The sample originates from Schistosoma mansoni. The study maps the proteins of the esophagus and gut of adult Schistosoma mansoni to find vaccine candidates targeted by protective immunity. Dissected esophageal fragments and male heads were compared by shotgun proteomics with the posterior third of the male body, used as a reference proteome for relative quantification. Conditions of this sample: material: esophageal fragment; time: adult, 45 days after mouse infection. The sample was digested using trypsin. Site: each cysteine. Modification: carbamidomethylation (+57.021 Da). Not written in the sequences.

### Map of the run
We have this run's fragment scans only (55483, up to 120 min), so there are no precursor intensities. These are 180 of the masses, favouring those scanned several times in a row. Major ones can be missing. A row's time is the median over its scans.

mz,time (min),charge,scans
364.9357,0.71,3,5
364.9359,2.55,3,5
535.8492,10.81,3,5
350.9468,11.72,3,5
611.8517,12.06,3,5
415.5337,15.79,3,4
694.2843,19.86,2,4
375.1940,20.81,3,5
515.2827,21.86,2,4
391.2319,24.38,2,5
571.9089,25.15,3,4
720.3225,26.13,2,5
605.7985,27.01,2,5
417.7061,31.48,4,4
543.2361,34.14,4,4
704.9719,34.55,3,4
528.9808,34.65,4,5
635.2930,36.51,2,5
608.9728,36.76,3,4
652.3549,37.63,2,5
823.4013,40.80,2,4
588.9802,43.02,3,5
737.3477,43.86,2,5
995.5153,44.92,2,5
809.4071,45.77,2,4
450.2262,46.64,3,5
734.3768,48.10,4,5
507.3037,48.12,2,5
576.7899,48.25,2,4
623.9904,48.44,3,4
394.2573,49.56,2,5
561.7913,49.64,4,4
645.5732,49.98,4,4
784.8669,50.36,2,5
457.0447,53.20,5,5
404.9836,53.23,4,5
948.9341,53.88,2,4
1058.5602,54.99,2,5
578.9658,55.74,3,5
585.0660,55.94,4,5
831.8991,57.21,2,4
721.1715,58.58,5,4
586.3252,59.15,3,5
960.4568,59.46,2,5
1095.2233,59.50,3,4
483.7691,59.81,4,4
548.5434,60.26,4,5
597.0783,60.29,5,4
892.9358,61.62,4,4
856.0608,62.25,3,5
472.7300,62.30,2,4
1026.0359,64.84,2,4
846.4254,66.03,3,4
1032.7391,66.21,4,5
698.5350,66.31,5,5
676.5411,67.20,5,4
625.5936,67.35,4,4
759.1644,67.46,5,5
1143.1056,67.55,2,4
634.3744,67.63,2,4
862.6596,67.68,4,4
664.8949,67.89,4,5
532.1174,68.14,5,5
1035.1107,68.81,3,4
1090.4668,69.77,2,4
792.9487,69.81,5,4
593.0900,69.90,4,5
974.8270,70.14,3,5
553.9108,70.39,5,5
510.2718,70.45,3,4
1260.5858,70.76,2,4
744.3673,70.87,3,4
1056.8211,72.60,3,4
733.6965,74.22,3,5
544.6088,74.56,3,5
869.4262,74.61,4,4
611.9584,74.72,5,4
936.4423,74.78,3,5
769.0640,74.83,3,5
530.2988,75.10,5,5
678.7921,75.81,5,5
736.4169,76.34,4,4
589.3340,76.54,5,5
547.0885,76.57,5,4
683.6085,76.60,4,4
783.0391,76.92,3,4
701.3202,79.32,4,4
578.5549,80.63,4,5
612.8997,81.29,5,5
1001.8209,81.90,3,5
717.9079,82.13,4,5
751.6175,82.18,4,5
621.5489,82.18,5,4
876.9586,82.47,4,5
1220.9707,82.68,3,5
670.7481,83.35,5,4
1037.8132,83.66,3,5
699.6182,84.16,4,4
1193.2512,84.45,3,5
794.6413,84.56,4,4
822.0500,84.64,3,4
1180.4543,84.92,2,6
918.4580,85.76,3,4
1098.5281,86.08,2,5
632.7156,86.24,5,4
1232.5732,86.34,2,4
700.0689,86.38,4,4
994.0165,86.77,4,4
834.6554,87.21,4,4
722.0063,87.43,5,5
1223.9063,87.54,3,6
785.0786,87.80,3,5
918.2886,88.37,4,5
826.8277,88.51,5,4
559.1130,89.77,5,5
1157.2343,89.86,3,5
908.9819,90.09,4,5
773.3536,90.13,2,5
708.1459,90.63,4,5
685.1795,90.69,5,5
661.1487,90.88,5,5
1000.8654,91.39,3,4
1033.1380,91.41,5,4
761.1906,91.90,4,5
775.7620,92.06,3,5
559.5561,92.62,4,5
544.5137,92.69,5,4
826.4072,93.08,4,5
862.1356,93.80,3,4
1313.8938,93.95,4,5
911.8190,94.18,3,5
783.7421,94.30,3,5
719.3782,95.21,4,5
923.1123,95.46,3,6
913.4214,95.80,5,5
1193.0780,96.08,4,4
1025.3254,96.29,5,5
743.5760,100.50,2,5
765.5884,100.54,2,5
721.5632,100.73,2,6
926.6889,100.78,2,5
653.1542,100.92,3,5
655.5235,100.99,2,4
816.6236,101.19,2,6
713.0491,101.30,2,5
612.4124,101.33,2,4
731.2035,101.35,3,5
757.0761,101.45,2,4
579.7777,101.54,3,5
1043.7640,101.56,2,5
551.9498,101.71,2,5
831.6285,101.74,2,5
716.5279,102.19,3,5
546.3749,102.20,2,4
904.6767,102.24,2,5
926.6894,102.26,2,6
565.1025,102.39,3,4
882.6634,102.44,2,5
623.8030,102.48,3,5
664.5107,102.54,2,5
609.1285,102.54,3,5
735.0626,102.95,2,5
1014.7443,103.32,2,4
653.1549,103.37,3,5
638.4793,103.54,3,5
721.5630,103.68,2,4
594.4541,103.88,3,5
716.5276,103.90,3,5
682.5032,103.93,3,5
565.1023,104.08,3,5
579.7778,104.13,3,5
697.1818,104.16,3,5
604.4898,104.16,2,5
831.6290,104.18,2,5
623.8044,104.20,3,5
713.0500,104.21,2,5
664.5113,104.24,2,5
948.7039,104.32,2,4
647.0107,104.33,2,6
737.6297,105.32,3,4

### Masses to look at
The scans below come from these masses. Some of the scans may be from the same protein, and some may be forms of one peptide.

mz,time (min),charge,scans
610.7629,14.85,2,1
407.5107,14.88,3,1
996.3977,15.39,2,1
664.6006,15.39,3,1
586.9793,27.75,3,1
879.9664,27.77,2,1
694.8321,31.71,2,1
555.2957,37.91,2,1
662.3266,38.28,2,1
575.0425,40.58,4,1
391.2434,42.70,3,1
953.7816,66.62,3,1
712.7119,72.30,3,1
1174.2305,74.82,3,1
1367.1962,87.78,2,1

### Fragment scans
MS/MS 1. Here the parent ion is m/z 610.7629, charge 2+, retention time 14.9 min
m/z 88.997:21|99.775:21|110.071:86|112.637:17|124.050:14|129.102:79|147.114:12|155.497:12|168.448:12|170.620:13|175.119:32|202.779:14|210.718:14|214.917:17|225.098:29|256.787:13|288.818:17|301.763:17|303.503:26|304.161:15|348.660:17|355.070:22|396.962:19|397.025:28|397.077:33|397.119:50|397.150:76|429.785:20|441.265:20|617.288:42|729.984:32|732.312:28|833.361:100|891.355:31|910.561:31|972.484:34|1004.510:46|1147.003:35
Fragment assignments:
- y1 +R, 175.119
- y2 +E, 304.161
- y5 +SPE, 617.288
- y6 +D, 732.312
- y7 +T, 833.361
- Imm-H, 110.071
Possible sequences:
- YSHTDSPEER	secure, 99%
Protein: Aminopeptidase (A0A3Q0KJ48)

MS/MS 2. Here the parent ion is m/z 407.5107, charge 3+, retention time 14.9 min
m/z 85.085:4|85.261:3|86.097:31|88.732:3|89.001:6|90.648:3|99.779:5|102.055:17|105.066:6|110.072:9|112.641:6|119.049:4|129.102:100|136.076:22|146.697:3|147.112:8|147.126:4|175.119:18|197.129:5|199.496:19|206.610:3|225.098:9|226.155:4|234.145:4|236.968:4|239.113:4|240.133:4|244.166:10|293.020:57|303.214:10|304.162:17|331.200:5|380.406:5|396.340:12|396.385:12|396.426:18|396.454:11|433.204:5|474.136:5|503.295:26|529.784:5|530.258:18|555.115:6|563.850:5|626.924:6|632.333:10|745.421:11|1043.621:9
Fragment assignments:
- y1 +R, 175.119
- y2 +E, 304.162
- y3 +E, 433.204
- y4 +P, 530.258
- Imm-E, 102.055
- Imm-H, 110.072
- Imm-Y, 136.076
Possible sequences:
- YSHTDSPEER	probable, 90%
Protein: Aminopeptidase (A0A3Q0KJ48)

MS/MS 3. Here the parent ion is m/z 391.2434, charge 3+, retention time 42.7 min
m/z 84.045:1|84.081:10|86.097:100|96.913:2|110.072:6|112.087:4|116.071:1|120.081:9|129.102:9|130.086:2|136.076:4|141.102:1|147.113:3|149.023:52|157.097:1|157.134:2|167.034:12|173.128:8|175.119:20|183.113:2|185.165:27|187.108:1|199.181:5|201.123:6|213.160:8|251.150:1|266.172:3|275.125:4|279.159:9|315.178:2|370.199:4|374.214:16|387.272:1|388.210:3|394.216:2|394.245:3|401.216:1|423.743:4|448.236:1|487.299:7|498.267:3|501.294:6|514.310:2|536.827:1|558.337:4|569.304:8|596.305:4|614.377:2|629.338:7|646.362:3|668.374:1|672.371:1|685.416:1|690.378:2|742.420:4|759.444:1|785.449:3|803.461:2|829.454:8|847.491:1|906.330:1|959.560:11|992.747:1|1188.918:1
Fragment assignments:
- y1 +R, 175.119
- y4²⁺ +TVR, 266.172
- y5 +D, 646.362
- y6 +L, 759.444
- y7²⁺ +S, 423.743
- y8 +L, 959.560
- y9²⁺ +L, 536.827
- b2 +VL, 213.160
- y4-NH3, 514.310
- y5-NH3, 629.338
- y6-NH3, 742.420
- y7-NH3, 829.454
- a2, 185.165
- internal-LS-CO, 173.128
- internal-LS-H2O, 183.113
- internal-LS, 201.123
- Imm-L/I, 86.097
- Imm-R-NH3, 112.087
Possible sequences:
- VLLSLDTVRR	probable, 90%
Protein: Alanine--tRNA ligase (G4VNT2)
Probable second peptide in the scan: HHILLALGAAR (3+, m/z 391.24): b2 275.125, y4 374.214, b3 388.210, y5 487.299, b4 501.294, y6 558.337, b5 614.377, b6 685.416

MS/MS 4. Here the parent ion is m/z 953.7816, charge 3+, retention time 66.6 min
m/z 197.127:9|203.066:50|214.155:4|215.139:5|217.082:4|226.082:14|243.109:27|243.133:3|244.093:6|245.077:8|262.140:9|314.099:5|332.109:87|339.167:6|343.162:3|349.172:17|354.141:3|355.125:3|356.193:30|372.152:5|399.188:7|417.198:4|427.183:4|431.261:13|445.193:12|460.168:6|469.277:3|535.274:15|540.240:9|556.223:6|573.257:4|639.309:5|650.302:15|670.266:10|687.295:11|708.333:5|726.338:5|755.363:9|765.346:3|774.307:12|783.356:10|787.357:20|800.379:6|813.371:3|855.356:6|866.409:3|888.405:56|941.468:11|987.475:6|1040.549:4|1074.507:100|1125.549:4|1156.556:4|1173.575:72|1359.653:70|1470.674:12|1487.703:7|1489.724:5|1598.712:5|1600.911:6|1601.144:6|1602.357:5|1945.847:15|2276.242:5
Fragment assignments:
- y2 +KD, 262.140
- y3 +S, 349.172
- y5 +SV, 535.274
- y6 +D, 650.302
- y7 +H, 787.357
- y8 +T, 888.405
- y9 +V, 987.475
- y10 +S, 1074.507
- y11 +V, 1173.575
- y12 +W, 1359.653
- y13 +Q, 1487.703
- b2 +SD, 203.066
- b3 +E, 332.109
- b4 +I, 445.193
- b6 +NQ, 687.295
- b7 +L, 800.379
- y11-NH3, 1156.556
- y13-NH3, 1470.674
- b3-H2O, 314.099
- b4-H2O, 427.183
- b6-NH3, 670.266
- b7-NH3, 783.356
- a4, 417.198
- internal-EI-CO, 215.139
- internal-SE, 217.082
- internal-EN-H2O, 226.082
- internal-NQ, 243.109
- internal-EI, 243.133
- internal-EN, 244.093
- internal-DE, 245.077
- internal-THD, 354.141
- internal-INQ, 356.193
- internal-NEQ, 372.152
- internal-SENE, 460.168
- internal-INQL, 469.277
Possible sequences:
- SDEINQLISENEQWVSVTHDSVSKD	secure, 98%
Protein: Pcd6 interacting protein-related (A0A3Q0KIV8)

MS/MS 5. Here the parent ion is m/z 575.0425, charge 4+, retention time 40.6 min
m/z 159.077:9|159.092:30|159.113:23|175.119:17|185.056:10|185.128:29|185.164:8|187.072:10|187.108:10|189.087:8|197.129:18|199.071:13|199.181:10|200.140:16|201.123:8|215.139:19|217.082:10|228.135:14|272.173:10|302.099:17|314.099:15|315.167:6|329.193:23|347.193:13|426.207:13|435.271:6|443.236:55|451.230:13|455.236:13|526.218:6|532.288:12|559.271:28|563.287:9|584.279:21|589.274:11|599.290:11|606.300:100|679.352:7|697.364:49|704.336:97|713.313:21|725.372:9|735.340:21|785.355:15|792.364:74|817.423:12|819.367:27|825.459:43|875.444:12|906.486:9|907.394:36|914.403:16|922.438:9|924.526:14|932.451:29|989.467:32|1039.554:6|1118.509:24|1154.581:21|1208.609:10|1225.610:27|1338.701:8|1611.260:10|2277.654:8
Fragment assignments:
- y4, 455.236
- y5 +E, 584.279
- y6 +L, 697.364
- y7 +K, 825.459
- y8 +V, 924.526
- y9 +D, 1039.554
- y9³⁺, 347.193
- y10 +D, 1154.581
- y11 +A, 1225.610
- y12 +L, 1338.701
- b2 +AL, 185.128
- y6-H2O, 679.352
- y13-NH3²⁺, 725.372
- b7-H2O, 713.313
- internal-ADD, 302.099
- internal-QSV, 315.167
Possible sequences:
- ALDSEQSVQLADDVKLENGHK at M+1	secure, 99%
Protein: Ovule protein (G4V6T7)

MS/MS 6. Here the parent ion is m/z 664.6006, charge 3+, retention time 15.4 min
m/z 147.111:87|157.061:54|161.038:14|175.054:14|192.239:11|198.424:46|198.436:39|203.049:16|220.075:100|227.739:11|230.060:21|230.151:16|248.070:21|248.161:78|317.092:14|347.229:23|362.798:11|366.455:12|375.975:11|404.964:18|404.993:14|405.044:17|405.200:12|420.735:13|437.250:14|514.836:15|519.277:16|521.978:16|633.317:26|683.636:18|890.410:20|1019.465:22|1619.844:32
Fragment assignments:
- y1 +K, 147.111
- y2 +T, 248.161
- y3 +V, 347.229
- y5 +GD, 519.277
- y6 +N, 633.317
- y9 +EQE, 1019.465
- b2 +CS, 248.070
- y2-H2O, 230.151
- b2-H2O, 230.060
- b3-H2O, 317.092
- a2, 220.075
Possible sequences:
- CSSEEENHEQENGDVTK	secure, 99%
Protein: Ovule protein (G4V6T7)

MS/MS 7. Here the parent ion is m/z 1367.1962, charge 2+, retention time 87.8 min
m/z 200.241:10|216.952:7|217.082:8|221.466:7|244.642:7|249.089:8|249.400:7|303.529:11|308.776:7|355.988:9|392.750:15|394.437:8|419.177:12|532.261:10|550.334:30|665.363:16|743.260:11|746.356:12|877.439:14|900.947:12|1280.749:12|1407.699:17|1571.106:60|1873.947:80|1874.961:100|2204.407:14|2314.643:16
Fragment assignments:
- y4, 550.334
- y5 +D, 665.363
- y7 +PD, 877.439
- y12, 1407.699
- y16, 1874.961
- b4, 419.177
- b5 +L, 532.261
- b7 +VD, 746.356
- internal-SE, 217.082
Possible sequences:
- TTSELVDIPLAWITTTNPDDYVIR	probable, 90%
Protein: Aminopeptidase (A0A3Q0KJ48)

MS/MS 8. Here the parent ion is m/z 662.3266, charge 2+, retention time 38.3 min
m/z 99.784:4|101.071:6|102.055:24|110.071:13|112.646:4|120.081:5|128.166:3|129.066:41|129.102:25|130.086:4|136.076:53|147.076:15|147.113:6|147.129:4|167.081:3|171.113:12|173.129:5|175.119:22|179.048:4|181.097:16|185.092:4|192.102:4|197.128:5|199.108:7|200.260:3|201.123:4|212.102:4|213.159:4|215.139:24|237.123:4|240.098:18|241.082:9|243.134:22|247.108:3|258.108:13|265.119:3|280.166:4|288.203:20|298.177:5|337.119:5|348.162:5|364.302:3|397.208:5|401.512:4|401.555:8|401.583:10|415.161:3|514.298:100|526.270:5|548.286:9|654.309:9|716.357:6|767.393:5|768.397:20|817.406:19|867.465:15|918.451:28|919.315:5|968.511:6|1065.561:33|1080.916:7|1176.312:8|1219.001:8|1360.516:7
Fragment assignments:
- y1 +R, 175.119
- y2 +I, 288.203
- y4 +PE, 514.298
- y6 +SD, 716.357
- y7 +T, 817.406
- y8 +T, 918.451
- b2 +EL, 243.134
- a1, 102.055
- a2, 215.139
- internal-YT-CO, 237.123
- internal-YT-H2O, 247.108
- internal-YT, 265.119
- Imm-Y, 136.076
Possible sequences:
- ELYTTSDPEIR	secure, 99%
Protein: Importin N-terminal domain-containing protein (A0A5K4FD88)

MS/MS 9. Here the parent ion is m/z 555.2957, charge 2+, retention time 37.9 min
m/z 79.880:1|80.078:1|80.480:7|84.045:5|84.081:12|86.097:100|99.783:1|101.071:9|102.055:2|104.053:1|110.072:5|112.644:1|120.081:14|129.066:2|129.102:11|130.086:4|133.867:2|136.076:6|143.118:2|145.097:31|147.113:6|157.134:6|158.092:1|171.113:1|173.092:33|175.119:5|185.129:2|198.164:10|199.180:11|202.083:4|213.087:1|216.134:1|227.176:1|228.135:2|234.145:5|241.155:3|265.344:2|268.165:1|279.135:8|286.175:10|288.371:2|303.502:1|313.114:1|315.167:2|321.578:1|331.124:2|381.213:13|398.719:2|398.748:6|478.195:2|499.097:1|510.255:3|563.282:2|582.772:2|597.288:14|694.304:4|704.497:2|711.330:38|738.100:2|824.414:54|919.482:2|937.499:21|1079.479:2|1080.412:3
Fragment assignments:
- y1 +K, 147.113
- y2 +S, 234.145
- y3 +F, 381.213
- y4 +E, 510.255
- y5 +S, 597.288
- y6 +N, 711.330
- y7 +I, 824.414
- y8 +I, 937.499
- b2 +TA, 173.092
- b3 +I, 286.175
- y1-H2O, 129.102
- y1-NH3, 130.086
- y2-H2O, 216.134
- y6-NH3, 694.304
- y8-H2O, 919.482
- b3-H2O, 268.165
- a2, 145.097
- internal-AI-CO, 157.134
- internal-AI, 185.129
- internal-II-CO, 199.180
- internal-NS, 202.083
- internal-II, 227.176
- internal-IN, 228.135
- internal-NSE-H2O, 313.114
- internal-INS, 315.167
- internal-NSE, 331.124
- internal-NSEF, 478.195
- Imm-E-H2O, 84.045
- Imm-K-NH3, 84.081
- Imm-L/I, 86.097
- Imm-E, 102.055
- Imm-F, 120.081
Possible sequences:
- TAIINSEFSK	secure, 99%
Protein: Pcd6 interacting protein-related (A0A3Q0KIV8)

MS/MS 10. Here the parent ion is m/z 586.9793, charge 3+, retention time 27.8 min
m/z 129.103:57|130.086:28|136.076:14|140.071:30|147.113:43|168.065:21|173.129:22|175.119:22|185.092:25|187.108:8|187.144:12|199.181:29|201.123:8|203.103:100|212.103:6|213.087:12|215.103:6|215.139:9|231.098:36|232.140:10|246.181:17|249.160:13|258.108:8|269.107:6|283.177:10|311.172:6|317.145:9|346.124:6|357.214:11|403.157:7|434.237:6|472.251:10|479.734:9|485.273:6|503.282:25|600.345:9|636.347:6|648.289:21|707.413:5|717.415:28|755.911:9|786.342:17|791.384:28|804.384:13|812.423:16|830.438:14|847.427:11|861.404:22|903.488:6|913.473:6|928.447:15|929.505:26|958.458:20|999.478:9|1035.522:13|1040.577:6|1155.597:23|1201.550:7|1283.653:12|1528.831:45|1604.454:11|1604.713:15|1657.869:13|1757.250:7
Fragment assignments:
- y1 +K, 147.113
- y2 +V, 246.181
- y4 +EQ, 503.282
- y6 +TI, 717.415
- y12²⁺, 707.413
- y13 +D, 1528.831
- y14 +E, 1657.869
- b2 +TE, 231.098
- b3 +D, 346.124
- b7, 830.438
- y1-H2O, 129.103
- y1-NH3, 130.086
- y3-NH3, 357.214
- y4-H2O, 485.273
- y13-H2O²⁺, 755.911
- b2-H2O, 213.087
- b7-H2O, 812.423
- a2, 203.103
- internal-SL-CO, 173.129
- internal-TI-CO, 187.144
- internal-SL, 201.123
- internal-TI, 215.139
- internal-EQ, 258.108
- internal-DSLR, 472.251
Possible sequences:
- TEDSLRKPDTIEQVK	secure, 99%
Protein: Ovule protein (G4V6T7)

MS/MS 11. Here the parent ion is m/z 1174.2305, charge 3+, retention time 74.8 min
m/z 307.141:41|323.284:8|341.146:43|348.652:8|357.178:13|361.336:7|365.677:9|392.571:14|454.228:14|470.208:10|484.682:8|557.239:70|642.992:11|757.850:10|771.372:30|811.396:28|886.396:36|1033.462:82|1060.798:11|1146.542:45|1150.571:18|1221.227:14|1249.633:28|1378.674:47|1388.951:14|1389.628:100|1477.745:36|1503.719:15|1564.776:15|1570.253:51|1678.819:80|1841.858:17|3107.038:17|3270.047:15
Fragment assignments:
- y2 +CK, 307.141
- y3 +Y, 470.208
- y4 +S, 557.239
- y6 +TI, 771.372
- y7 +D, 886.396
- y8 +F, 1033.462
- y9 +I, 1146.542
- y11 +NE, 1389.628
- b8, 811.396
- b11 +PIE, 1150.571
- b12 +V, 1249.633
- b13 +E, 1378.674
- b14 +V, 1477.745
- b15 +S, 1564.776
- b16 +N, 1678.819
- internal-PNE, 341.146
- internal-NEI, 357.178
- internal-PNEI, 454.228
Possible sequences:
- LDALSSSHPIEVEVSNPNEINEIFDTISYCK	secure, 99%
Protein: Aminopeptidase (A0A3Q0KJ48)

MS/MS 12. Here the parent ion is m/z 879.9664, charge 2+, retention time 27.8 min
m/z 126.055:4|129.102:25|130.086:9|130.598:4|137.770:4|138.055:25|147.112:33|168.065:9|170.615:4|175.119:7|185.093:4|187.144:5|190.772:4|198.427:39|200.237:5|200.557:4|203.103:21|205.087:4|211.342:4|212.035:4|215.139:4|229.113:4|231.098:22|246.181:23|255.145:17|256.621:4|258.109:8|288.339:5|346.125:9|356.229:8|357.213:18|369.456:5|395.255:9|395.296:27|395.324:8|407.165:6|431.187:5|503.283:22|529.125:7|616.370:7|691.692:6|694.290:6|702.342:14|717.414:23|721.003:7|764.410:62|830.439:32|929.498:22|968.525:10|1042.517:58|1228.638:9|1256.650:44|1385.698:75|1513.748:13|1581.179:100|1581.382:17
The same neutral mass as scan 10, at another charge and at about the same time. The peaks in common include that scan's b2, b3, b7, y1, y2, y4 and y6.
Fragment assignments:
- y1 +K, 147.112
- y2 +V, 246.181
- y4 +EQ, 503.283
- y5 +I, 616.370
- y6 +T, 717.414
- y8 +PD, 929.498
- b2 +TE, 231.098
- b3 +D, 346.125
- b6 +SLR, 702.342
- b7 +K, 830.439
- b9 +PD, 1042.517
- b11 +TI, 1256.650
- b12 +E, 1385.698
- b13 +Q, 1513.748
- y1-H2O, 129.102
- y1-NH3, 130.086
- y3-H2O, 356.229
- y3-NH3, 357.213
- a2, 203.103
- internal-TI-CO, 187.144
- internal-TI, 215.139
- internal-EQ, 258.109
Possible sequences:
- TEDSLRKPDTIEQVK	secure, 99%
Protein: Ovule protein (G4V6T7)

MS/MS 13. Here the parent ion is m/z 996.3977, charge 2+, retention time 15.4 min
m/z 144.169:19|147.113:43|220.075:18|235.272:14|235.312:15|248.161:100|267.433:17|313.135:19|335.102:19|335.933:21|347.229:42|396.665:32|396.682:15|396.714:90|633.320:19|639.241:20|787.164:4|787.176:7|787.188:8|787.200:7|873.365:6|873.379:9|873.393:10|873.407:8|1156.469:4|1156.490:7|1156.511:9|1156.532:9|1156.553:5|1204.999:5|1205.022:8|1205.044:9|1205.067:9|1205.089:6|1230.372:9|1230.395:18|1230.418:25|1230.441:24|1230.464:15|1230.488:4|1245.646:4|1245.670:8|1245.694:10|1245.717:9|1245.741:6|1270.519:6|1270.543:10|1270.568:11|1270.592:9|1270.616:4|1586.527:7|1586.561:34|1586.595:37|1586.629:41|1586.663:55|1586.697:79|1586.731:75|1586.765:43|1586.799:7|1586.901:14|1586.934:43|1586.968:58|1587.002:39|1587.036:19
Same neutral mass as scan 6, in a different charge state and at about the same time. Recurring here: scan 6's y1, y2, y3 and y6.
Fragment assignments:
- y1 +K, 147.113
- y2 +T, 248.161
- y3 +V, 347.229
- y6 +NGD, 633.320
- y10, 1156.532
- y11 +N, 1270.568
- b3 +CSS, 335.102
- b10, 1230.441
- y8-NH3, 873.393
- a2, 220.075
Possible sequences:
- CSSEEENHEQENGDVTK	secure, 99%
Protein: Ovule protein (G4V6T7)

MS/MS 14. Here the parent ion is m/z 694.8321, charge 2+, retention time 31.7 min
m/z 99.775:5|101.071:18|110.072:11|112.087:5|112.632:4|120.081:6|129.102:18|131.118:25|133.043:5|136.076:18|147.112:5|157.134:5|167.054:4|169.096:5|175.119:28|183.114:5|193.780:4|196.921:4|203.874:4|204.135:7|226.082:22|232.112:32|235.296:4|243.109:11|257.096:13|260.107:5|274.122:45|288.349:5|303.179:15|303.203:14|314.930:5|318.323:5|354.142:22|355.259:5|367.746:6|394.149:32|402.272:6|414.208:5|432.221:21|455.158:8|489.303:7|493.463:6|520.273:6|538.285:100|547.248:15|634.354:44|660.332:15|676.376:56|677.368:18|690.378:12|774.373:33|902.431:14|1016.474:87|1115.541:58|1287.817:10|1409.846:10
Fragment assignments:
- y1 +R, 175.119
- y2 +Q, 303.179
- y3 +E, 432.221
- y4 +D, 547.248
- y5 +L, 660.332
- y6 +N, 774.373
- y7 +Q, 902.431
- y8 +N, 1016.474
- y9 +V, 1115.541
- b2 +IC, 274.122
- y3-H2O, 414.208
- Imm-Q, 101.071
- Imm-R-NH3, 112.087
- Imm-C(cam), 133.043
Possible sequences:
- ICVNQNLDEQR	secure, 99%
Protein: Pcd6 interacting protein-related (A0A3Q0KIV8)
Probable second peptide in the scan: ENQYYNSSVVGK (2+, m/z 694.33): y1 147.112, y2 204.135, y3 303.203, y4 402.272, y5 489.303, y7 690.378

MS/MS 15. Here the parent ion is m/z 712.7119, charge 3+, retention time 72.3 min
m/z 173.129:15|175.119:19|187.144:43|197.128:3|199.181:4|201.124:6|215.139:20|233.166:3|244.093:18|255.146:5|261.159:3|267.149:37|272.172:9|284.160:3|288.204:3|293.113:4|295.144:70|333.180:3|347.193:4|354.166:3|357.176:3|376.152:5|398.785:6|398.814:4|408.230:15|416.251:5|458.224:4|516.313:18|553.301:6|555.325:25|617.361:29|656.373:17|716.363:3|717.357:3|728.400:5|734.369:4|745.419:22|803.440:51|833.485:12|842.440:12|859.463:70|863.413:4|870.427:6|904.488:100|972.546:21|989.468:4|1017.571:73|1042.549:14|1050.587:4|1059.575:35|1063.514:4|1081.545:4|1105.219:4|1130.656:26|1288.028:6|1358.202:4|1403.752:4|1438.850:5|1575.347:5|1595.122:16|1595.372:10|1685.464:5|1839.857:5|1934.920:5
Fragment assignments:
- y1 +R, 175.119
- y4 +VLE, 516.313
- y5 +T, 617.361
- y6 +Q, 745.419
- y7 +N, 859.463
- y8 +I, 972.546
- y9 +S, 1059.575
- b2 +TL, 215.139
- b4 +DQ, 458.224
- b6 +IY, 734.369
- b7 +E, 863.413
- y6-NH3, 728.400
- y7-NH3, 842.440
- y9-NH3, 1042.549
- b2-H2O, 197.128
- b5-H2O, 553.301
- b6-H2O, 716.363
- a2, 187.144
- internal-LDQ, 357.176
Possible sequences:
- TLDQIYETLSINQTVLER	secure, 99%
Protein: Aminopeptidase (A0A3Q0KJ48)
Probable second peptide in the scan: FFIITFTPSVPR (2+, m/z 712.90): y2 272.172, b2 295.144, b3 408.230, y5 555.325, y6 656.373, y7 803.440, y8 904.488, y9 1017.571, y10 1130.656

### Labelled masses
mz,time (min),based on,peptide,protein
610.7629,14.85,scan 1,YSHTDSPEER,Aminopeptidase (A0A3Q0KJ48)
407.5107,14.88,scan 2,YSHTDSPEER,Aminopeptidase (A0A3Q0KJ48)
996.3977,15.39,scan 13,CSSEEENHEQENGDVTK,Ovule protein (G4V6T7)
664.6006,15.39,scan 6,CSSEEENHEQENGDVTK,Ovule protein (G4V6T7)
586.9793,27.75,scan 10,TEDSLRKPDTIEQVK,Ovule protein (G4V6T7)
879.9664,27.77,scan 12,TEDSLRKPDTIEQVK,Ovule protein (G4V6T7)
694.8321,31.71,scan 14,ICVNQNLDEQR,Pcd6 interacting protein-related (A0A3Q0KIV8)
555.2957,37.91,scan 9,TAIINSEFSK,Pcd6 interacting protein-related (A0A3Q0KIV8)
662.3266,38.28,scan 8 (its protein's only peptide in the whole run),ELYTTSDPEIR,Importin N-terminal domain-containing protein (A0A5K4FD88) (rests on one peptide)
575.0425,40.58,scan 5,ALDSEQSVQLADDVKLENGHK at M+1,Ovule protein (G4V6T7)
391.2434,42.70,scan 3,VLLSLDTVRR,Alanine--tRNA ligase (G4VNT2)
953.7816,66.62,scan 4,SDEINQLISENEQWVSVTHDSVSKD,Pcd6 interacting protein-related (A0A3Q0KIV8)
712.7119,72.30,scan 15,TLDQIYETLSINQTVLER,Aminopeptidase (A0A3Q0KJ48)
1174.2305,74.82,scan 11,LDALSSSHPIEVEVSNPNEINEIFDTISYCK,Aminopeptidase (A0A3Q0KJ48)
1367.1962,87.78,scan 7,TTSELVDIPLAWITTTNPDDYVIR,Aminopeptidase (A0A3Q0KJ48)

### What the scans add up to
- Scans 1, 2, 7, 11 and 15: 4 peptides of Aminopeptidase (A0A3Q0KJ48). These scans cover residues 359-389, 514-537, 729-738 and 858-875 of its 892 residues.
- Scans 4, 9 and 14: 3 peptides of Pcd6 interacting protein-related (A0A3Q0KIV8). These scans cover residues 347-356, 591-601 and 673-697 of its 697 residues.
- Scans 5, 6, 10, 12 and 13: 3 peptides of Ovule protein (G4V6T7). These scans cover residues 17-52 and 55-71 of its 291 residues.